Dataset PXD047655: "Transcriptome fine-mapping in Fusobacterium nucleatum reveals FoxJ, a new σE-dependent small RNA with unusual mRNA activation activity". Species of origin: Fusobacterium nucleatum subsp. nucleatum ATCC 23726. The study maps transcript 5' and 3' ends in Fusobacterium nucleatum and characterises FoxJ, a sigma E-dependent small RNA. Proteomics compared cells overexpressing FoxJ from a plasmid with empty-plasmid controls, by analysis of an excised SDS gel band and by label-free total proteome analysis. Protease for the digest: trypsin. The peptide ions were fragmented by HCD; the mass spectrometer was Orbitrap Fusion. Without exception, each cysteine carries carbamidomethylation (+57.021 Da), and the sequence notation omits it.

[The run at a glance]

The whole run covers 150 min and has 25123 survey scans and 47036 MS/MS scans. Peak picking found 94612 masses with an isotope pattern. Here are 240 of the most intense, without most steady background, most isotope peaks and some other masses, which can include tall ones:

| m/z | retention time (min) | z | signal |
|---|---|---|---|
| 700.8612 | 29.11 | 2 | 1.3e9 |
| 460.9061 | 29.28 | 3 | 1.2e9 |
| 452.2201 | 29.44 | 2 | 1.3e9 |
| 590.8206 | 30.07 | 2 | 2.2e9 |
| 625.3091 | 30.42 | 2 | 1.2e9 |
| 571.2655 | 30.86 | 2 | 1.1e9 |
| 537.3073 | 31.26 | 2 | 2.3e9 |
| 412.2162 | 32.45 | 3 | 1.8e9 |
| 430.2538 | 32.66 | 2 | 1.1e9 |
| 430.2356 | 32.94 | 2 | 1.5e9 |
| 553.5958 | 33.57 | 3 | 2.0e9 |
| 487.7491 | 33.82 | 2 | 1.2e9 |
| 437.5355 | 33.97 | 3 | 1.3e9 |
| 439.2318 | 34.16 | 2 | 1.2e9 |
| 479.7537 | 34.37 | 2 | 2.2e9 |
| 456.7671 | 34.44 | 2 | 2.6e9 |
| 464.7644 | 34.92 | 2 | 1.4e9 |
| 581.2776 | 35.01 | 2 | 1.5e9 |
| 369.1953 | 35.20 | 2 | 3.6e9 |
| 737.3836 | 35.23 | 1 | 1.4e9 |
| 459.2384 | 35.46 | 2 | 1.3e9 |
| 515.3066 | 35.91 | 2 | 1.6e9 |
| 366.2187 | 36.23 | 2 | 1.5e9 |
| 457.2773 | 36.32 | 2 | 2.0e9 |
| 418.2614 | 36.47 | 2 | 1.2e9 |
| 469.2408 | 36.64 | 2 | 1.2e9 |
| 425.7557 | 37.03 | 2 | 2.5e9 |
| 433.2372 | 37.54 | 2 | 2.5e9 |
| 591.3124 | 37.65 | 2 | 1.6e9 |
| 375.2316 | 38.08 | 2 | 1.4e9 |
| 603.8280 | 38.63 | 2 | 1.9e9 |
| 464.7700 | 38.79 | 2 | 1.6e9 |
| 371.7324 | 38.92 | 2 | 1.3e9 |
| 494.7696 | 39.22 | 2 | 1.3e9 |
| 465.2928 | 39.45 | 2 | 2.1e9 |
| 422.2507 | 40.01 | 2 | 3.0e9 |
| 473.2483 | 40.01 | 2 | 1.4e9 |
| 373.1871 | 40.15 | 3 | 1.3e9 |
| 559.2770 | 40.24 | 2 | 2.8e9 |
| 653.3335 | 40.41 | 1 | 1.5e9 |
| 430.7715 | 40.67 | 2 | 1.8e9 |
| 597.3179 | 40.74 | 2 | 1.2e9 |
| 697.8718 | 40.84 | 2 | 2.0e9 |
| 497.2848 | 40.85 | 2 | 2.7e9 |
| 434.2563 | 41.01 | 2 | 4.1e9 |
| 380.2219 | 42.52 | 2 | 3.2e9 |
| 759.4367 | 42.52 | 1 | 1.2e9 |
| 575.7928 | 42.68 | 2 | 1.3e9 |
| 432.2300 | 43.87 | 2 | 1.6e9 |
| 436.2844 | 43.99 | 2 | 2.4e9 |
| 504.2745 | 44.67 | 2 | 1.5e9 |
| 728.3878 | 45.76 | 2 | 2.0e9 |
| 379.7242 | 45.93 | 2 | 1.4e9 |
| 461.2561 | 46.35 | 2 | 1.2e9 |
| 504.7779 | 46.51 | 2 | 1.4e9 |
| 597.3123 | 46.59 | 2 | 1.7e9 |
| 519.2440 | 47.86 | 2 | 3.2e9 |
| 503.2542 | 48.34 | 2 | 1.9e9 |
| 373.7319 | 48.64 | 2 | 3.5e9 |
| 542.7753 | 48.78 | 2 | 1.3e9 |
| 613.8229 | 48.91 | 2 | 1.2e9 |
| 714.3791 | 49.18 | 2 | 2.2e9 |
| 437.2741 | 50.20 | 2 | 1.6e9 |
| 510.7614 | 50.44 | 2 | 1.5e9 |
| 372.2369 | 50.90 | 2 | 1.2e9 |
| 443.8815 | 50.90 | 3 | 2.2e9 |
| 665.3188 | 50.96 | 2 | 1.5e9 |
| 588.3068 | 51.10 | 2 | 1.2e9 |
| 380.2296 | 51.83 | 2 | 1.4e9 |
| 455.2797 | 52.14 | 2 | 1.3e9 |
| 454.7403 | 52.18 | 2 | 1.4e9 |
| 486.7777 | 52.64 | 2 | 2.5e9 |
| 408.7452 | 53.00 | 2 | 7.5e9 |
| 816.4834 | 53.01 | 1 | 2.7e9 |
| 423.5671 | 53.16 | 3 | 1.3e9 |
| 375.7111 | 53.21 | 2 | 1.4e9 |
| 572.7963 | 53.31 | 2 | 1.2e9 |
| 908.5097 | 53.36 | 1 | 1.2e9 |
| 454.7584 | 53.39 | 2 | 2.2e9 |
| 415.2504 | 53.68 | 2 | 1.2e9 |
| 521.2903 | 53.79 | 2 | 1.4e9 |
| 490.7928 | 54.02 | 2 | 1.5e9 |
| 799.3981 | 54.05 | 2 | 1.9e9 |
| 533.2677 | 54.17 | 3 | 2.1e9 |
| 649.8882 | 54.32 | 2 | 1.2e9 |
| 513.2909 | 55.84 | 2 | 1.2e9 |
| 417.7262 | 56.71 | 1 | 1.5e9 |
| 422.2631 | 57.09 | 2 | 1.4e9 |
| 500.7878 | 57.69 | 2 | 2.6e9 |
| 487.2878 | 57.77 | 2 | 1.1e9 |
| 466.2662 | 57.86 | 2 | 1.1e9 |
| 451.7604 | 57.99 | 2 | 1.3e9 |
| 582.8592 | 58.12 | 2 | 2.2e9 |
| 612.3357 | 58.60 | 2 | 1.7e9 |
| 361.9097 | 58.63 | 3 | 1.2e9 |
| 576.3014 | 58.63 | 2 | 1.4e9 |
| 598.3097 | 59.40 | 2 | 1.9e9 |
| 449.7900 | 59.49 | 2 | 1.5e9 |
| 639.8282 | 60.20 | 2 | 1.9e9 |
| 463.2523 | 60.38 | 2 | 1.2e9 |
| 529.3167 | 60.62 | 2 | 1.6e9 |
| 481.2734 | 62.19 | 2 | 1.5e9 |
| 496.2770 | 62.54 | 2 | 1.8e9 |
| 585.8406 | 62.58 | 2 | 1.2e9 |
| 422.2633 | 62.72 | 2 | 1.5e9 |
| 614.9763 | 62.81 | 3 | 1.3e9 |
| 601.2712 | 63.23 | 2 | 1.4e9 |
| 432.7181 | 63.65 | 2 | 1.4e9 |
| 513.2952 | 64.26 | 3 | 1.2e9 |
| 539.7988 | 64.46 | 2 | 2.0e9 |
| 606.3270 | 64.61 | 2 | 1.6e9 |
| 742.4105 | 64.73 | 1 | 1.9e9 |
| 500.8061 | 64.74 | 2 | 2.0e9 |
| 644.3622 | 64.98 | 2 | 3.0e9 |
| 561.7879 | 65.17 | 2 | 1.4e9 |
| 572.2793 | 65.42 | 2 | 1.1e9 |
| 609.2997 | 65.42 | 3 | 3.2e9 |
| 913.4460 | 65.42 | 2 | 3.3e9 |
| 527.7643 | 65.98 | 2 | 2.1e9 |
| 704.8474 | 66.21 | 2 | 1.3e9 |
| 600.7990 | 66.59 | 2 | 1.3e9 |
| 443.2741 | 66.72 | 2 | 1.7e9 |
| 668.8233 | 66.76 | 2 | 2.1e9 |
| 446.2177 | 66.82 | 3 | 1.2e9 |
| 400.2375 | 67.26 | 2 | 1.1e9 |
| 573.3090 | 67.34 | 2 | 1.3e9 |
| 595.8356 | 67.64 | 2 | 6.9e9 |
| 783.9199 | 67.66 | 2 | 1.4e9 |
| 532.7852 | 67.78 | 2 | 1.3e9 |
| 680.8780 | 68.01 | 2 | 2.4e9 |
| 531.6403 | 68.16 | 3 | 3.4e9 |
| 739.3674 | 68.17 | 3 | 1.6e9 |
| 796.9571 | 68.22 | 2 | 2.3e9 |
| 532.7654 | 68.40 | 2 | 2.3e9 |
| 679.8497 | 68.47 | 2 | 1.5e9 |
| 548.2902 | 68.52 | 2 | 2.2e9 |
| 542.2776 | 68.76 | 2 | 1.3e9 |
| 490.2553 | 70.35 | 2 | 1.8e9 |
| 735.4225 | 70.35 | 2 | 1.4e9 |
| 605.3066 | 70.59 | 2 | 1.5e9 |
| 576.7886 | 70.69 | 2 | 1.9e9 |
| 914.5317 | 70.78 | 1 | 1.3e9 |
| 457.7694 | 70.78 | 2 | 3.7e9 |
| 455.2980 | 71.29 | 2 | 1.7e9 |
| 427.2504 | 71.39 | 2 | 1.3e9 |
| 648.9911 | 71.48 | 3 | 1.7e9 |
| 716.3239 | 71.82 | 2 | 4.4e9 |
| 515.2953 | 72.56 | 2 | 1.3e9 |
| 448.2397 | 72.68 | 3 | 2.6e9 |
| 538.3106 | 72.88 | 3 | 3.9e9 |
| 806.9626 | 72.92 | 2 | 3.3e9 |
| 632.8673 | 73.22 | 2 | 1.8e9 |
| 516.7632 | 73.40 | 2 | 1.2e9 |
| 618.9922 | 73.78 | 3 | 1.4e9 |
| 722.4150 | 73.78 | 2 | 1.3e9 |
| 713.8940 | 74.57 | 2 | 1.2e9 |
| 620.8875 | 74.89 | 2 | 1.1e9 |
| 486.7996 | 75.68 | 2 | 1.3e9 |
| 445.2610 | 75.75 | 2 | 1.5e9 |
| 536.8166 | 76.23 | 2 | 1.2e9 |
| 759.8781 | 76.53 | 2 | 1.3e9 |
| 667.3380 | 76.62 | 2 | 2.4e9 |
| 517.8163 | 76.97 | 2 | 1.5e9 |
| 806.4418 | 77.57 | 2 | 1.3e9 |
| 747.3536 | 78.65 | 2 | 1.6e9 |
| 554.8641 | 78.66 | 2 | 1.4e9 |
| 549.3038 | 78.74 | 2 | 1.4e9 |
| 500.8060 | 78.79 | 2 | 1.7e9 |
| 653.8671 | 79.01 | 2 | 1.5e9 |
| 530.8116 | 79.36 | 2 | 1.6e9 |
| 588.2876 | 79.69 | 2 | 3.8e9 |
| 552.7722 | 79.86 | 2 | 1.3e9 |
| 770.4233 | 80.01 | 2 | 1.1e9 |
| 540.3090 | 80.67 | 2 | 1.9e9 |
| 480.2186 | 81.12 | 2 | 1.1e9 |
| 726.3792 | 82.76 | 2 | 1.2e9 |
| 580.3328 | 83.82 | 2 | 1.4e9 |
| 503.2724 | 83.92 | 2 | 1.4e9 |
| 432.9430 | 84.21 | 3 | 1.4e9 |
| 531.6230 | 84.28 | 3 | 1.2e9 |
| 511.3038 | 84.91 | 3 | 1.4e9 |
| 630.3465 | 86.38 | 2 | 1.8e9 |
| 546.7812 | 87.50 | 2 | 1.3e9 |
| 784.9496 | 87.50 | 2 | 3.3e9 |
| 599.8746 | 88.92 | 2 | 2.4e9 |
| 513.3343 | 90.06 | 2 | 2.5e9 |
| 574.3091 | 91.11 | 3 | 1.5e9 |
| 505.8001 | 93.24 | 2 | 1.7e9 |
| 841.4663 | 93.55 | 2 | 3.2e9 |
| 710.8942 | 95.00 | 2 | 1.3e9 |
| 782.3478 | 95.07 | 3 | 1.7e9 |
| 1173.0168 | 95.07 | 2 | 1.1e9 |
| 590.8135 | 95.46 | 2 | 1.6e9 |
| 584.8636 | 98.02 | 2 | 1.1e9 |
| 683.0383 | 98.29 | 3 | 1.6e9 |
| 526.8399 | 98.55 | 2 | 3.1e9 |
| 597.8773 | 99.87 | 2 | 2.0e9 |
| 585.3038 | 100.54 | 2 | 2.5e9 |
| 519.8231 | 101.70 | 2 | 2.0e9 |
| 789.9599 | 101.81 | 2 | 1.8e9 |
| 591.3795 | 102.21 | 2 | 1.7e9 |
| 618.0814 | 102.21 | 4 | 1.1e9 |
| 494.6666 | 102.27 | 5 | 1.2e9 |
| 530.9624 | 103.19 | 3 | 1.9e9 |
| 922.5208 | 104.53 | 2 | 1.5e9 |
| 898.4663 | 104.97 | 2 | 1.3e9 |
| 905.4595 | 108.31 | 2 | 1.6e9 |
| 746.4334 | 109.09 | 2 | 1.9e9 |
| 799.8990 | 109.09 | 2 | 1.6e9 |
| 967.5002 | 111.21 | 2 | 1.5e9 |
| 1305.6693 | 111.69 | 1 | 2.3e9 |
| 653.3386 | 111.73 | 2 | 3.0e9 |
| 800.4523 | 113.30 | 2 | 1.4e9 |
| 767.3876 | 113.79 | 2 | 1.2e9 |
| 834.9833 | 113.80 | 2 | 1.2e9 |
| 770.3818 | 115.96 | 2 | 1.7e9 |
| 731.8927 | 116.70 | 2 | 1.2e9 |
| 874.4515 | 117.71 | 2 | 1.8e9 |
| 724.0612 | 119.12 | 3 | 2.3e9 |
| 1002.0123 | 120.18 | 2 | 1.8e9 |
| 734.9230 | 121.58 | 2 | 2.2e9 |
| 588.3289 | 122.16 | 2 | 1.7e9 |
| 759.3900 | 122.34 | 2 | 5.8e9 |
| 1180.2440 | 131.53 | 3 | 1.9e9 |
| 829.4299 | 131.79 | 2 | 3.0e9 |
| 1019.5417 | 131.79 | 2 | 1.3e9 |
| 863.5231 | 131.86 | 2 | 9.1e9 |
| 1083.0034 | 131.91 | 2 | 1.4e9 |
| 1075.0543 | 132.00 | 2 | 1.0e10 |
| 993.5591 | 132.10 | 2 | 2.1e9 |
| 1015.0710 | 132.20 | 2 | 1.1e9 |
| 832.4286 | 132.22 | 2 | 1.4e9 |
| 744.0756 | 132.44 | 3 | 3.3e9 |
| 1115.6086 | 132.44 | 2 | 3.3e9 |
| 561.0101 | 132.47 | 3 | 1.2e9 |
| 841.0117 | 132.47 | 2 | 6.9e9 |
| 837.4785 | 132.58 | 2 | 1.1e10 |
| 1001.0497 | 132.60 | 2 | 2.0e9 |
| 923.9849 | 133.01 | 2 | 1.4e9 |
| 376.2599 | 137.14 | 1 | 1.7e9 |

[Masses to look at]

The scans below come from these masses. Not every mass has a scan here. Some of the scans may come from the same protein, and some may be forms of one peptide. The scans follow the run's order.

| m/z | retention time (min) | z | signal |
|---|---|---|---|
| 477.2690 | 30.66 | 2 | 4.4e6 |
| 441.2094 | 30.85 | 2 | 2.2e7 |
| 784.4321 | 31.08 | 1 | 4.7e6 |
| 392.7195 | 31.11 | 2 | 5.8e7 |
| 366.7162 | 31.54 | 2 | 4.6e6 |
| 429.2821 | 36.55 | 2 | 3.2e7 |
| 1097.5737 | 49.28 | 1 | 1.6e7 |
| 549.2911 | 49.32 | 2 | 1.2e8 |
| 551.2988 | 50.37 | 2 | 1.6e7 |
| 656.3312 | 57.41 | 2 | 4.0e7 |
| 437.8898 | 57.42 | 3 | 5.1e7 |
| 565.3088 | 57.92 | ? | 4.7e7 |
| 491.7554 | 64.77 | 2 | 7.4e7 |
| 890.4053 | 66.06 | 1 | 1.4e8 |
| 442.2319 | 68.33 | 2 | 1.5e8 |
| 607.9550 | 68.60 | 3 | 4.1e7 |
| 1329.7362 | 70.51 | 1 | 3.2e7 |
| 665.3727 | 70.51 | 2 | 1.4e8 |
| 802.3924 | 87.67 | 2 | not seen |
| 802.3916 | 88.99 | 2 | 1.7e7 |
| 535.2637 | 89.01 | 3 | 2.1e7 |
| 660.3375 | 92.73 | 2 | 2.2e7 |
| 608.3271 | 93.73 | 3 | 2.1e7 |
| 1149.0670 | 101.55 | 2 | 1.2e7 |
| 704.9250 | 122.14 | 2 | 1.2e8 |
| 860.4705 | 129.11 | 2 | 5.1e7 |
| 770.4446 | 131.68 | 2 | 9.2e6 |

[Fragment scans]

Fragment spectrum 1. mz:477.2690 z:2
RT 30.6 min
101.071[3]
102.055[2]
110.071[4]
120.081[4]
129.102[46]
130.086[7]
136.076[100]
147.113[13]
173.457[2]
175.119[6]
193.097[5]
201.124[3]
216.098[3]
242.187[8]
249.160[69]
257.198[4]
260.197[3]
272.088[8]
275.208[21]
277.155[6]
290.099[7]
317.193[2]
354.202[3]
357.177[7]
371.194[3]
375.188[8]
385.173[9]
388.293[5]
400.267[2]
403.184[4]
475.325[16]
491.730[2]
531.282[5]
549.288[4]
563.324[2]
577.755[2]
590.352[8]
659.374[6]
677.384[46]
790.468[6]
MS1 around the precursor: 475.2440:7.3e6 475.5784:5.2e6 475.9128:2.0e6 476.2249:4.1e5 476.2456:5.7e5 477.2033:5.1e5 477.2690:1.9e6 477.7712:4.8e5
ID: YISDSIKK (confident)
From: Arginine--tRNA ligase (argS, Q8RG14) (or a close relative)
Fragment ions: y1 +K at 147.113; y2 +K at 275.208; y3 +I at 388.293; y4 +S at 475.325; y5 +D at 590.352; y6 +S at 677.384; y7 +I at 790.468; b2 +YI at 277.155; y1-H2O at 129.102; y1-NH3 at 130.086; y2-H2O at 257.198; y6-H2O at 659.374; a2 at 249.160; int. IS at 201.124; int. IK at 242.187; int. SDS-H2O at 272.088; int. SDS at 290.099; int. ISDS at 403.184; imm Y at 136.076

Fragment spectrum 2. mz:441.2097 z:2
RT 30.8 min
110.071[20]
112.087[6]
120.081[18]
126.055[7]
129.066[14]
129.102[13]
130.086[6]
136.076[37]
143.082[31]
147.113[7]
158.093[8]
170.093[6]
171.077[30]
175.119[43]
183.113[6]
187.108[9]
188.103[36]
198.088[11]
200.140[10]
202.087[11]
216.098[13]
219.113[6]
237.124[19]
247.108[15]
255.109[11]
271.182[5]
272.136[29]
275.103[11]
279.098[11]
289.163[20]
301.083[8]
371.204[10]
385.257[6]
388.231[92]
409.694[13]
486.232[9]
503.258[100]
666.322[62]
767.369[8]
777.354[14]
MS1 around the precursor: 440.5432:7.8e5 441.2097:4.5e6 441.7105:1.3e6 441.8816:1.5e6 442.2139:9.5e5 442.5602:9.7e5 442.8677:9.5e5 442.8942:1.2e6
ID: NTYDVNR (confident)
From: Arginine--tRNA ligase (argS, Q8RG14)
Fragment ions: y1 +R at 175.119; y2 +N at 289.163; y3 +V at 388.231; y4 +D at 503.258; y5 +Y at 666.322; y6 +T at 767.369; b2 +NT at 216.098; y1-NH3 at 158.093; y2-NH3 at 272.136; y3-NH3 at 371.204; y4-NH3 at 486.232; b2-H2O at 198.088; a2 at 188.103; int. YD at 279.098; imm R-NH3 at 112.087; imm Y at 136.076

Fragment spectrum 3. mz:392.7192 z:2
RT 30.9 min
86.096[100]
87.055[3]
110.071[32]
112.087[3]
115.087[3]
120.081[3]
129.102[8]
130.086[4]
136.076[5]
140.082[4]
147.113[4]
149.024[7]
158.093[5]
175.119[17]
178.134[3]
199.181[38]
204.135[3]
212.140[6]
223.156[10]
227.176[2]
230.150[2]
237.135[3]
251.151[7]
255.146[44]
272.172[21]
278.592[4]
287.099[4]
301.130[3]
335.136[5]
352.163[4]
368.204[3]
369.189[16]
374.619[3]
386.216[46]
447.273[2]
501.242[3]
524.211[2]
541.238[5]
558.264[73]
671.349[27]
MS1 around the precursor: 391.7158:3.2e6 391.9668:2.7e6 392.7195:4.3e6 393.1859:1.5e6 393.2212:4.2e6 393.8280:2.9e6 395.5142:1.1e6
ID: IIGDNPR (confident)
From: Arginine--tRNA ligase (argS, Q8RG14)
Fragment ions: y1 +R at 175.119; y2 +P at 272.172; y3 +N at 386.216; y4 +D at 501.242; y5 +G at 558.264; y6 +I at 671.349; b2 +II at 227.176; y1-NH3 at 158.093; y2-NH3 at 255.146; y3-H2O at 368.204; y3-NH3 at 369.189; y5-NH3 at 541.238; a2 at 199.181; int. GDN at 287.099; imm L/I at 86.096; imm N at 87.055; imm R-NH3 at 112.087

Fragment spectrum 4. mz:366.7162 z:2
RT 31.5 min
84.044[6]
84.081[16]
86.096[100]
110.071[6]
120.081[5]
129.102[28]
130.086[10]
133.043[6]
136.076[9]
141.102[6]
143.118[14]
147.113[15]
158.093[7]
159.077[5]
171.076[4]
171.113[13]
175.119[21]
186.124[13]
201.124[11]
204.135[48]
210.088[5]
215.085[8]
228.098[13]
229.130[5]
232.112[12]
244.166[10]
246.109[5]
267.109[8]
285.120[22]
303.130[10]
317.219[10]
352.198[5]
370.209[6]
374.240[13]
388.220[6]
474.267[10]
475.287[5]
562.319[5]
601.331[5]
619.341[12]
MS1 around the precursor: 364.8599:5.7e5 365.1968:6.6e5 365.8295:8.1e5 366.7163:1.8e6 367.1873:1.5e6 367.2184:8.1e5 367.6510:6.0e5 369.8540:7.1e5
ID: LGSTGIGK (confident)
From: Phosphoenolpyruvate-dependent sugar phosphotransferase system, EIIA 2 (HMPREF0397_0530, D5RBE5)
Fragment ions: y1 +K at 147.113; y2 +G at 204.135; y3 +I at 317.219; y4 +G at 374.240; y5 +T at 475.287; y6 +S at 562.319; y7 +G at 619.341; b2 +LG at 171.113; y1-H2O at 129.102; y1-NH3 at 130.086; y2-H2O at 186.124; y7-H2O at 601.331; a2 at 143.118; int. TG at 159.077; int. GST-H2O at 228.098; int. GST at 246.109; int. GSTG at 303.130; imm K-NH3 at 84.081; imm L/I at 86.096

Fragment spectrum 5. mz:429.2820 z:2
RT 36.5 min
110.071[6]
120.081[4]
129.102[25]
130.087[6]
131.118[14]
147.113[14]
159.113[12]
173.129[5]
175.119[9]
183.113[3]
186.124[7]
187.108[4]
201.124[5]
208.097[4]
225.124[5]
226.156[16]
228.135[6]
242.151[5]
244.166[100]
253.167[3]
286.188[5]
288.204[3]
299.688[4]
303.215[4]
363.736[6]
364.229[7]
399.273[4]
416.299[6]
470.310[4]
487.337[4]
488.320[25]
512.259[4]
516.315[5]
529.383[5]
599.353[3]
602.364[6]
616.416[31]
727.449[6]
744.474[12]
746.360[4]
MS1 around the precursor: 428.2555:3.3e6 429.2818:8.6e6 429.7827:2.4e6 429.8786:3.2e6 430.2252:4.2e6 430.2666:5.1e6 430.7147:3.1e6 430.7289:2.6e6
ID: IQSILRK (fairly confident); else LQSIIRK (doubtful)
From: Arginine--tRNA ligase (argS, Q8RG14)
Fragment ions, taking the likeliest candidate: y1 +K at 147.113; y2 +R at 303.215; y3 +L at 416.299; y4 +I at 529.383; y5 +S at 616.416; y6 +Q at 744.474; b2 +IQ at 242.151; y1-H2O at 129.102; y1-NH3 at 130.087; y2-NH3 at 286.188; y3-NH3 at 399.273; y6-NH3 at 727.449; y6-H2O^2+ at 363.736; y6-NH3^2+ at 364.229; b2-NH3 at 225.124; int. SILR at 470.310

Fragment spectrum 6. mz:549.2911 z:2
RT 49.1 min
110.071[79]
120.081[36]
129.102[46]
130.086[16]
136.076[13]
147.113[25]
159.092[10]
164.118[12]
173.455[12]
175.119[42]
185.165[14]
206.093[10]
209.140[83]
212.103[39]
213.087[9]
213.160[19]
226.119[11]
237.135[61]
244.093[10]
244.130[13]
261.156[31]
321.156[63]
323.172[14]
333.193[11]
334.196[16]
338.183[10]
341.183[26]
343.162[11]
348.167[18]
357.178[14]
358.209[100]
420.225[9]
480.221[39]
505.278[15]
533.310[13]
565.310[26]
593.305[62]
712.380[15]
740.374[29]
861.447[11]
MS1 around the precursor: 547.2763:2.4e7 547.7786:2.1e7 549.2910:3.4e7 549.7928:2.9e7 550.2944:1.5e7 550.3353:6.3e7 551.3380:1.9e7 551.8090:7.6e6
ID: HVENLFPNK (confident)
From: Arginine--tRNA ligase (argS, Q8RG14)
Fragment ions: y1 +K at 147.113; y2 +N at 261.156; y3 +P at 358.209; y4 +F at 505.278; y7 +ENL at 861.447; b2 +HV at 237.135; b4 +EN at 480.221; b5 +L at 593.305; b6 +F at 740.374; y1-H2O at 129.102; y1-NH3 at 130.086; y2-NH3 at 244.130; y3-NH3 at 341.183; b3-H2O at 348.167; a2 at 209.140; a3 at 338.183; a5 at 565.310; a6 at 712.380; int. PN at 212.103; int. EN at 244.093; int. VEN at 343.162; int. ENL at 357.178; imm H at 110.071; imm F at 120.081

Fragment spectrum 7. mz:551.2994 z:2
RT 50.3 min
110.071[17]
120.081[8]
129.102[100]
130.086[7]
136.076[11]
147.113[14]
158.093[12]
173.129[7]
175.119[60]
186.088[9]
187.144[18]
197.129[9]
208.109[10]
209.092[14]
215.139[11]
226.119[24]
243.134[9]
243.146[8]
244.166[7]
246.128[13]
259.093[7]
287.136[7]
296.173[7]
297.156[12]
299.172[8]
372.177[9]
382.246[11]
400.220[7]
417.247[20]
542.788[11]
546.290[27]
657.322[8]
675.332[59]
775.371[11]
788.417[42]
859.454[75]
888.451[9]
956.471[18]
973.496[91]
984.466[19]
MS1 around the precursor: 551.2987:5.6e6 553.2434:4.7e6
ID: KNAIEELER (confident)
From: Arginine--tRNA ligase (argS, Q8RG14)
Fragment ions: y1 +R at 175.119; y3 +LE at 417.247; y4 +E at 546.290; y5 +E at 675.332; y6 +I at 788.417; y7 +A at 859.454; y8 +N at 973.496; b2 +KN at 243.146; y1-NH3 at 158.093; y2-NH3 at 287.136; y3-NH3 at 400.220; y5-H2O at 657.322; y8-NH3 at 956.471; b2-NH3 at 226.119; b3-H2O at 296.173; b3-NH3 at 297.156; p-NH3^2+ at 542.788; int. NA at 186.088; int. IE-CO at 215.139; int. IE at 243.134; int. EE at 259.093; int. NAI at 299.172; int. IEE at 372.177

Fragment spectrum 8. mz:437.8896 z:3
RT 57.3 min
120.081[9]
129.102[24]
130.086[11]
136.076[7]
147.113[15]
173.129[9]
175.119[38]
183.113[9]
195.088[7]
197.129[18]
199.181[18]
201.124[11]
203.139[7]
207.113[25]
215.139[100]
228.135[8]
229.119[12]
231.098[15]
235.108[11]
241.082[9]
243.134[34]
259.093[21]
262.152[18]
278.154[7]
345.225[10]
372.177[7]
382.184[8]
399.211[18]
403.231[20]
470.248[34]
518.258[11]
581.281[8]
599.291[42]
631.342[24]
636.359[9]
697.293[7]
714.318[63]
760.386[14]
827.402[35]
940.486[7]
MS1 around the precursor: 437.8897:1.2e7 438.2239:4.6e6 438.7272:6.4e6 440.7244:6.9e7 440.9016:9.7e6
ID: LEELLDEAHSR (confident)
From: Arginine--tRNA ligase (argS, Q8RG14)
Fragment ions: y1 +R at 175.119; y2 +S at 262.152; y3 +H at 399.211; y4 +A at 470.248; y5 +E at 599.291; y6 +D at 714.318; y7 +L at 827.402; y8 +L at 940.486; b2 +LE at 243.134; b3 +E at 372.177; y3-NH3 at 382.184; y5-H2O at 581.281; y6-NH3 at 697.293; a2 at 215.139; int. LD-CO at 201.124; int. LD at 229.119; int. EE-CO at 231.098; int. EE-H2O at 241.082; int. EE at 259.093

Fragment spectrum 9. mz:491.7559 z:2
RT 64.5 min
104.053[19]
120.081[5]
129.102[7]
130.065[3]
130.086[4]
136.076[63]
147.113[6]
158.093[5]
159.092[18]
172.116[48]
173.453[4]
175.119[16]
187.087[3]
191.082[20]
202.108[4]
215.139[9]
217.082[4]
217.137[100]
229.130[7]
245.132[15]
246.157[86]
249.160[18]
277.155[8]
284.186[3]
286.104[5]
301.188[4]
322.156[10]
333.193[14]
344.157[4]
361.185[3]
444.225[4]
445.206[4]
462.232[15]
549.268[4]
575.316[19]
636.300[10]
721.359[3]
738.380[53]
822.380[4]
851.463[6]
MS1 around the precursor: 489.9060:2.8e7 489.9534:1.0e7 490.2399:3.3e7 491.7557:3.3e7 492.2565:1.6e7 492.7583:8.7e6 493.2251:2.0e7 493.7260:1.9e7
ID: MIYLTDAR (confident)
From: Arginine--tRNA ligase (argS, Q8RG14)
Fragment ions: y1 +R at 175.119; y2 +A at 246.157; y3 +D at 361.185; y4 +T at 462.232; y5 +L at 575.316; y6 +Y at 738.380; y7 +I at 851.463; b2 +MI at 245.132; y1-NH3 at 158.093; y2-NH3 at 229.130; y3-NH3 at 344.157; y4-H2O at 444.225; y4-NH3 at 445.206; y6-NH3 at 721.359; a2 at 217.137; int. LT at 215.139; int. TD at 217.082; int. IY-CO at 249.160; int. IY at 277.155; imm M at 104.053; imm Y at 136.076

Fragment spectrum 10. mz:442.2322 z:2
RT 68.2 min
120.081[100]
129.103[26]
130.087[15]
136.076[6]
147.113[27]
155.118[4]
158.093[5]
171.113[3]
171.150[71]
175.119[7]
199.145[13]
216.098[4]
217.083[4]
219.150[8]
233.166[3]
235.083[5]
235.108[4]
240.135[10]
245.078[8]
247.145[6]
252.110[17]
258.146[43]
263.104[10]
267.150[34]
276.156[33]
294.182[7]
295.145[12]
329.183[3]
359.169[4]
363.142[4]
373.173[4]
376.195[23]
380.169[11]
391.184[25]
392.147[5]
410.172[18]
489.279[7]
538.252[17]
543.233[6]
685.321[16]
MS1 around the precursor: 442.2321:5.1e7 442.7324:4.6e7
ID: VVFFDEK (confident)
From: Arginine--tRNA ligase (argS, Q8RG14)
Fragment ions: y1 +K at 147.113; y2 +E at 276.156; y3 +D at 391.184; y4 +F at 538.252; y5 +F at 685.321; b2 +VV at 199.145; y1-H2O at 129.103; y1-NH3 at 130.087; y2-H2O at 258.146; y3-H2O at 373.173; a2 at 171.150; int. DE-CO at 217.083; int. VF-CO at 219.150; int. FD-CO at 235.108; int. DE at 245.078; int. VF at 247.145; int. FD at 263.104; int. FF-CO at 267.150; int. FF at 295.145; int. FDE at 392.147; int. FFD at 410.172; imm F at 120.081

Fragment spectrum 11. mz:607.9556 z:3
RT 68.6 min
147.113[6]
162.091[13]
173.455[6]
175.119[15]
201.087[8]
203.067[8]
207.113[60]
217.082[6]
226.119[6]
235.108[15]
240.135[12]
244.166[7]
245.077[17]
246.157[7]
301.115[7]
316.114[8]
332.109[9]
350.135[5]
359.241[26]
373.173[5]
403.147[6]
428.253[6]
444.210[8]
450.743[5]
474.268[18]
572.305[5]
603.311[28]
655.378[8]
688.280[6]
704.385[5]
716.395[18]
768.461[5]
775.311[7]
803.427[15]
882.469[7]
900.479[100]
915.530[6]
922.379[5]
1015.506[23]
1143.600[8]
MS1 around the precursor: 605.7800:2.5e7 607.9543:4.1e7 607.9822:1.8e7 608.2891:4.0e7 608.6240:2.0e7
ID: FSDEAEKDPSLEDLAR (confident)
From: Arginine--tRNA ligase (argS, Q8RG14)
Fragment ions: y1 +R at 175.119; y2 +A at 246.157; y3 +L at 359.241; y4 +D at 474.268; y5 +E at 603.311; y6 +L at 716.395; y7 +S at 803.427; y8 +P at 900.479; y8^2+ at 450.743; y9 +D at 1015.506; y10 +K at 1143.600; y10^2+ at 572.305; b2 +FS at 235.108; b3 +D at 350.135; b8 at 922.379; y8-H2O at 882.469; a2 at 207.113; int. EA at 201.087; int. SD at 203.067; int. DE-CO at 217.082; int. DE at 245.077; int. DEA at 316.114; int. SDE at 332.109; int. EKD at 373.173; int. SDEA at 403.147; int. AEKD at 444.210
Likely interfering peptide: NGEFILNPSPK (2+, m/z 608.32): y1 at 147.113; y2 at 244.166; b3 at 301.115; y4 at 428.253; y6 at 655.378; y7 at 768.461; y8 at 915.530

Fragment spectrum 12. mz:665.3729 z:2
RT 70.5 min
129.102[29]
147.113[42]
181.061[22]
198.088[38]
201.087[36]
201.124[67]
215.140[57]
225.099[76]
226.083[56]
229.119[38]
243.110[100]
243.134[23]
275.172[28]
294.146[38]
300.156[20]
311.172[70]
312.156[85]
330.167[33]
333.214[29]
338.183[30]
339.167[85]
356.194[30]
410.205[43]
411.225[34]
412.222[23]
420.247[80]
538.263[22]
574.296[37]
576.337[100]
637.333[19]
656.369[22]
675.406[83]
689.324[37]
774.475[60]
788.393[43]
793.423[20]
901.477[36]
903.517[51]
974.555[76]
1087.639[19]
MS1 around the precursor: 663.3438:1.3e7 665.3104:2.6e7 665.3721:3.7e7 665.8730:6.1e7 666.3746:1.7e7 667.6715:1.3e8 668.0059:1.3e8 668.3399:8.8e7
ID: QNIAEVVGVSSVK (confident)
From: Arginine--tRNA ligase (argS, Q8RG14)
Fragment ions: y1 +K at 147.113; y3 +SV at 333.214; y4 +S at 420.247; y6 +GV at 576.337; y7 +V at 675.406; y8 +V at 774.475; y9 +E at 903.517; y10 +A at 974.555; y11 +I at 1087.639; b2 +QN at 243.110; b3 +I at 356.194; y1-H2O at 129.102; b2-H2O at 225.099; b2-NH3 at 226.083; b3-H2O at 338.183; b3-NH3 at 339.167; b4-NH3 at 410.205; b5-H2O at 538.263; b6-H2O at 637.333; b8-H2O at 793.423; p-H2O^2+ at 656.369; int. AE at 201.087; int. EV-CO at 201.124; int. EV at 229.119; int. AEV at 300.156

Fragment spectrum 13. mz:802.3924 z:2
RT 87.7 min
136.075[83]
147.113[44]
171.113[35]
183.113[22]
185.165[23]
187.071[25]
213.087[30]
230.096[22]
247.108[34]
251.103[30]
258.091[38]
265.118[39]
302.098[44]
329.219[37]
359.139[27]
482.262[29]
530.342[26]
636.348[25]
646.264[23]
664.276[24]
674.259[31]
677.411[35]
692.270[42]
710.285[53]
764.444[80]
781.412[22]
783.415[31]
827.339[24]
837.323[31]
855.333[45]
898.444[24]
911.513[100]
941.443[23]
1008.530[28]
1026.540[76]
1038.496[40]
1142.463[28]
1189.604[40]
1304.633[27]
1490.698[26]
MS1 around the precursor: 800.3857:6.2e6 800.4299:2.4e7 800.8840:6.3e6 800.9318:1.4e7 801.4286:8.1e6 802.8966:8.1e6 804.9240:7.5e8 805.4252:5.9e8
ID: IGEDYDFSFLNRK (confident)
From: Arginine--tRNA ligase (argS, Q8RG14)
Fragment ions: y1 +K at 147.113; y4 +LNR at 530.342; y5 +F at 677.411; y6 +S at 764.444; y7 +F at 911.513; y8 +D at 1026.540; y9 +Y at 1189.604; y10 +D at 1304.633; y12 +GE at 1490.698; b2 +IG at 171.113; y8-H2O at 1008.530; int. GE at 187.071; int. GED at 302.098; imm Y at 136.075

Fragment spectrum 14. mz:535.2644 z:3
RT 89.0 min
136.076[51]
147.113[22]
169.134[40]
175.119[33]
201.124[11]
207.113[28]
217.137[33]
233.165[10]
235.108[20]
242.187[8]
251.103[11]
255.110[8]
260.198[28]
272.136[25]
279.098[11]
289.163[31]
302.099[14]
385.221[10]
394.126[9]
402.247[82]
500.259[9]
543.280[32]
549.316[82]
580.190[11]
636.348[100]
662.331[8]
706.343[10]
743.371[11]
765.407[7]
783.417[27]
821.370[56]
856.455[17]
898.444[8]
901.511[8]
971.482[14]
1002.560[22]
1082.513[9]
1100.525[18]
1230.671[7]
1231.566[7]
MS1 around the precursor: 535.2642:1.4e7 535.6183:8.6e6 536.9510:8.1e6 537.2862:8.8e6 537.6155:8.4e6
ID: KIGEDYDFSFLNR (confident)
From: Arginine--tRNA ligase (argS, Q8RG14)
Fragment ions: y1 +R at 175.119; y2 +N at 289.163; y3 +L at 402.247; y4 +F at 549.316; y5 +S at 636.348; y6 +F at 783.417; y7 +D at 898.444; b2 +KI at 242.187; b5 +GED at 543.280; b6 +Y at 706.343; b7 +D at 821.370; y2-NH3 at 272.136; y3-NH3 at 385.221; y6-H2O at 765.407; int. FS-CO at 207.113; int. FS at 235.108; int. DY-CO at 251.103; int. DY at 279.098; int. GED at 302.099; int. DYD at 394.126; imm Y at 136.076

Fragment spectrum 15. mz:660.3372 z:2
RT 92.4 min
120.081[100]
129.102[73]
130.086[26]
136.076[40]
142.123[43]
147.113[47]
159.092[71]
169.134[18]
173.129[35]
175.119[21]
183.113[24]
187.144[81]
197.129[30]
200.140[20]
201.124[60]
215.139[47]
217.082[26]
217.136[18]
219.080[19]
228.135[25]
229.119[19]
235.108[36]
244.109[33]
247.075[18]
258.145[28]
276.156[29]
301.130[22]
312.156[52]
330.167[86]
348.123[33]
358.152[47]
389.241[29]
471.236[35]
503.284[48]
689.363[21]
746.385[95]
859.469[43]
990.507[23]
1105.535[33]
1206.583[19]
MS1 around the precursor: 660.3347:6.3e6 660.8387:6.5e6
ID: ITDMLGWNIEK (confident)
From: Arginine--tRNA ligase (argS, Q8RG14)
Fragment ions: y1 +K at 147.113; y2 +E at 276.156; y3 +I at 389.241; y4 +N at 503.284; y5 +W at 689.363; y6 +G at 746.385; y7 +L at 859.469; y8 +M at 990.507; y9 +D at 1105.535; y10 +T at 1206.583; b2 +IT at 215.139; b3 +D at 330.167; y1-H2O at 129.102; y1-NH3 at 130.086; y2-H2O at 258.145; b2-H2O at 197.129; b3-H2O at 312.156; a2 at 187.144; int. NI-CO at 200.140; int. TD at 217.082; int. DM-CO at 219.080; int. NI at 228.135; int. GW at 244.109; int. DM at 247.075; int. WN at 301.130; int. TDM at 348.123; int. GWN at 358.152; int. LGWN at 471.236; imm W at 159.092

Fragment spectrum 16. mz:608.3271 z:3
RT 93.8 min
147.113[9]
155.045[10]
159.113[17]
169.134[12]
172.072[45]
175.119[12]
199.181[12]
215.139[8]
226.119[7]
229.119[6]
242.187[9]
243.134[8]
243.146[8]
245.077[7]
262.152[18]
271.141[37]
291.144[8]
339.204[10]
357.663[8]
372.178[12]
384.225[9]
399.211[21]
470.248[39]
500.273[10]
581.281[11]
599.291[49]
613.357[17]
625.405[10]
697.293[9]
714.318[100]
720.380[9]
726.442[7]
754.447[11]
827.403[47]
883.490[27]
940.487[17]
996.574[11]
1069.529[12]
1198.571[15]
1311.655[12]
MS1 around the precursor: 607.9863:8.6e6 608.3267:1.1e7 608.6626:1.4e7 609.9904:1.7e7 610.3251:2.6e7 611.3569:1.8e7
Compared with scan 8, this peptide measures about 511.31 Da heavier. Shared peaks include that scan's y1, y2, y3, y4, y5, y6, y7 and y8. Moved by the same mass: that scan's b2 to 754.447 (b7 here), b3 to 883.490 (b8 here).
ID: GNVIKLEELLDEAHSR (confident)
From: Arginine--tRNA ligase (argS, Q8RG14)
Fragment ions: y1 +R at 175.119; y2 +S at 262.152; y3 +H at 399.211; y4 +A at 470.248; y5 +E at 599.291; y6 +D at 714.318; y6^2+ at 357.663; y7 +L at 827.403; y8 +L at 940.487; y9 +E at 1069.529; y10 +E at 1198.571; y11 +L at 1311.655; y12^2+ +K at 720.380; b2 +GN at 172.072; b3 +V at 271.141; b4 +I at 384.225; b6 +KL at 625.405; b7 +E at 754.447; b8 +E at 883.490; b9 +L at 996.574; y5-H2O at 581.281; y5-H2O^2+ at 291.144; y6-NH3 at 697.293; b2-NH3 at 155.045; a3 at 243.146; int. LE-CO at 215.139; int. LD at 229.119; int. IK at 242.187; int. LE at 243.134; int. DE at 245.077; int. LEE at 372.178; int. KLEE at 500.273

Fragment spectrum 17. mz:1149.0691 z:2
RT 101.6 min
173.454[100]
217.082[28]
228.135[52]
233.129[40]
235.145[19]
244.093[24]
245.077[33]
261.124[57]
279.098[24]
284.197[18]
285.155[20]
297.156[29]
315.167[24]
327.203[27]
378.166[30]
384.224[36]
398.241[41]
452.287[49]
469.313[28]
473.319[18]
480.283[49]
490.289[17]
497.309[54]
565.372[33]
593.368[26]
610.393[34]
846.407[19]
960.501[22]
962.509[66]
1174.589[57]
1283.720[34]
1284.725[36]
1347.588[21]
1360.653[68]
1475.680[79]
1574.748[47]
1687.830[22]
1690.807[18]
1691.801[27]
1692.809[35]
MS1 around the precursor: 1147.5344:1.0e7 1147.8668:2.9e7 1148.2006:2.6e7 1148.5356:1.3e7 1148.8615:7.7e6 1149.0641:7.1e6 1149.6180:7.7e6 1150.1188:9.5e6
ID: LNSFYNNCPILNQDIETLK as its M+1 isotope (fairly confident)
From: Arginine--tRNA ligase (argS, Q8RG14)
Fragment ions: y4 at 490.289; y8 at 960.501; y11 +PIL at 1283.720; b2 +LN at 228.135; b3 +S at 315.167; b3-H2O at 297.156; y11 isotope at 1284.725

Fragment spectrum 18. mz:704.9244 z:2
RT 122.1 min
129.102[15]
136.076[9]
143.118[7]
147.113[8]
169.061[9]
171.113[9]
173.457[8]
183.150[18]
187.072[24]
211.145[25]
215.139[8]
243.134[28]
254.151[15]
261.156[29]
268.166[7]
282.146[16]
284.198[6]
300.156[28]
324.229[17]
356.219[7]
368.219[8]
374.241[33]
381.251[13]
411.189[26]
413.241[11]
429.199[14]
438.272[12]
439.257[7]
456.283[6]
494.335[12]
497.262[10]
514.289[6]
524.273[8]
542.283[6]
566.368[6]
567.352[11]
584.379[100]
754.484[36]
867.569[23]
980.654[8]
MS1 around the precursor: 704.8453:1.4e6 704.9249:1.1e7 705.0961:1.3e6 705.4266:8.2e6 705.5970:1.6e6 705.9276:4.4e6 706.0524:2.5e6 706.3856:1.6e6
ID: EGLELLGIPILNK (confident)
From: Arginine--tRNA ligase (argS, Q8RG14)
Fragment ions: y1 +K at 147.113; y2 +N at 261.156; y3 +L at 374.241; y5 +PI at 584.379; y7 +GI at 754.484; y8 +L at 867.569; y9 +L at 980.654; b2 +EG at 187.072; b3 +L at 300.156; b4 +E at 429.199; b5 +L at 542.283; y1-H2O at 129.102; y5-NH3 at 567.352; b2-H2O at 169.061; b3-H2O at 282.146; b4-H2O at 411.189; b5-H2O at 524.273; a5 at 514.289; int. GL-CO at 143.118; int. GL at 171.113; int. IP-CO at 183.150; int. IP at 211.145; int. LE-CO at 215.139; int. LE at 243.134; int. GIP at 268.166; int. LLG at 284.198; int. IPI at 324.229; int. LEL at 356.219; int. LGIP at 381.251; int. GLEL at 413.241; int. PILN at 438.272

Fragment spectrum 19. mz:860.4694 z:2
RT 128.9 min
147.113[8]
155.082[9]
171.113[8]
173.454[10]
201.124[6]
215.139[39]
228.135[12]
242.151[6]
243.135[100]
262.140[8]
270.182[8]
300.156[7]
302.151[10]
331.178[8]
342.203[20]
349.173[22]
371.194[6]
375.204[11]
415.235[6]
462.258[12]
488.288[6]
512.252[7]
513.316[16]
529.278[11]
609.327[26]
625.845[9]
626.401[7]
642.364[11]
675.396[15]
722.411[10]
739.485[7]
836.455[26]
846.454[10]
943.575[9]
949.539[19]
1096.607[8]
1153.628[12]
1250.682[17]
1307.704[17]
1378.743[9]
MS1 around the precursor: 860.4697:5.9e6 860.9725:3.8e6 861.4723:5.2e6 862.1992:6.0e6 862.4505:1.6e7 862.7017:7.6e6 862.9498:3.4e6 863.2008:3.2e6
ID: LEVAGPGFINIFLSDK (confident)
From: Arginine--tRNA ligase (argS, Q8RG14)
Fragment ions: y1 +K at 147.113; y2 +D at 262.140; y3 +S at 349.173; y4 +L at 462.258; y5 +F at 609.327; y6 +I at 722.411; y7 +N at 836.455; y8 +I at 949.539; y9 +F at 1096.607; y10 +G at 1153.628; y11 +P at 1250.682; y11^2+ at 625.845; y12 +G at 1307.704; y13 +A at 1378.743; b2 +LE at 243.135; b3 +V at 342.203; a2 at 215.139; int. GP at 155.082; int. VA at 171.113; int. LS at 201.124; int. IN at 228.135; int. EVA at 300.156; int. PGF at 302.151; int. FIN at 375.204; int. PGFI at 415.235; int. FINI at 488.288; int. PGFIN at 529.278; int. PGFINI at 642.364

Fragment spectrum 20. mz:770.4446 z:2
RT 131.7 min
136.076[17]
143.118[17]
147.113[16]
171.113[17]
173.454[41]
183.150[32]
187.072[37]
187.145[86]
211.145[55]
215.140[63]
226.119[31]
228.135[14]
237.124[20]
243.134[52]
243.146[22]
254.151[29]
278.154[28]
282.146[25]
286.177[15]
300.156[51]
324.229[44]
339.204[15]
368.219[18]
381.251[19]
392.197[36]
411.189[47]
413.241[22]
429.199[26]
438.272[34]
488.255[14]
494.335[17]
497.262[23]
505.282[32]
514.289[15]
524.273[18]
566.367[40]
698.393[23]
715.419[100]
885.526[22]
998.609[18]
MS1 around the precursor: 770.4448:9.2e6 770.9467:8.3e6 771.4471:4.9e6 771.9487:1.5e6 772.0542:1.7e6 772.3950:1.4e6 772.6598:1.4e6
Relative to scan 18, this peptide measures about 131.04 Da heavier. The peaks in common include scan 18's b2, b3 and b4. Moved by the same mass: scan 18's y1 to 278.154 (y2 here), y2 to 392.197 (y3 here), y3 to 505.282 (y4 here), y5 to 715.419 (y6 here), y7 to 885.526 (y8 here).
ID: EGLELLGIPILNKM (confident)
From: Arginine--tRNA ligase (argS, Q8RG14)
Fragment ions: y2 +KM at 278.154; y3 +N at 392.197; y4 +L at 505.282; y6 +PI at 715.419; y8 +GI at 885.526; y9 +L at 998.609; b2 +EG at 187.072; b3 +L at 300.156; b4 +E at 429.199; y4-NH3 at 488.255; y6-NH3 at 698.393; b3-H2O at 282.146; b4-H2O at 411.189; b5-H2O at 524.273; int. IPI at 324.229; int. LGIP at 381.251; int. GLEL at 413.241; int. PILN at 438.272; int. PILNK at 566.367

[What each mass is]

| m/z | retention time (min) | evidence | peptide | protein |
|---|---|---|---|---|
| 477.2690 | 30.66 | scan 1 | YISDSIKK | argS (or a close relative) |
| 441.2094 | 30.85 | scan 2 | NTYDVNR | argS |
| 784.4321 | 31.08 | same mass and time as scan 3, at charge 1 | IIGDNPR | argS |
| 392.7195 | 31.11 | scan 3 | IIGDNPR | argS |
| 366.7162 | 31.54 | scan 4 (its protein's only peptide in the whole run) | LGSTGIGK | Phosphoenolpyruvate-dependent sugar phosphotransferase system, EIIA 2 (D5RBE5) (rests on one peptide) |
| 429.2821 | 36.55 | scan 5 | IQSILRK | argS |
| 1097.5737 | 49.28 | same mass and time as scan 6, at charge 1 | HVENLFPNK | argS |
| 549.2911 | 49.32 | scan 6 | HVENLFPNK | argS |
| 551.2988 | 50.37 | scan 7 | KNAIEELER | argS |
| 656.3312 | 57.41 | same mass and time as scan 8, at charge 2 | LEELLDEAHSR | argS |
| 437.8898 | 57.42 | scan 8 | LEELLDEAHSR | argS |
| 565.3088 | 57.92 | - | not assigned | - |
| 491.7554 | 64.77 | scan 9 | MIYLTDAR | argS |
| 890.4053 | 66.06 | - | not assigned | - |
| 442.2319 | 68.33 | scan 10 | VVFFDEK | argS |
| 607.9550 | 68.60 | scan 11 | FSDEAEKDPSLEDLAR | argS |
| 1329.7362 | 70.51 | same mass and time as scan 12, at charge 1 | QNIAEVVGVSSVK | argS |
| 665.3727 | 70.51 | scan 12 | QNIAEVVGVSSVK | argS |
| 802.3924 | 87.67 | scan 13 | IGEDYDFSFLNRK | argS |
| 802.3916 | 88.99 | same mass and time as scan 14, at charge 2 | KIGEDYDFSFLNR | argS |
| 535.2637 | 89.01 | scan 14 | KIGEDYDFSFLNR | argS |
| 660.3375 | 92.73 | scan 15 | ITDMLGWNIEK | argS |
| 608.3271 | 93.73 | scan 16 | GNVIKLEELLDEAHSR | argS |
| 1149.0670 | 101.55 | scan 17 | LNSFYNNCPILNQDIETLK as its M+1 isotope | argS |
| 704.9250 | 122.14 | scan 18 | EGLELLGIPILNK | argS |
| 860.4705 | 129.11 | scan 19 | LEVAGPGFINIFLSDK | argS |
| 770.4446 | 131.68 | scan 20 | EGLELLGIPILNKM | argS |

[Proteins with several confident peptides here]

- Scans 1, 2, 3, 5, 6, 7, 8, 9, 10, 11, 12, 13, 14, 15, 16, 17, 18, 19 and 20: 19 peptides of Arginine--tRNA ligase (argS, Q8RG14). These scans cover residues 15-23, 52-58, 77-113, 185-193, 198-213, 286-292, 322-336, 347-357, 377-392, 410-422, 459-465, 523-541 and 556-569 of its 569 residues. 1 of the peptides could also come from a close relative.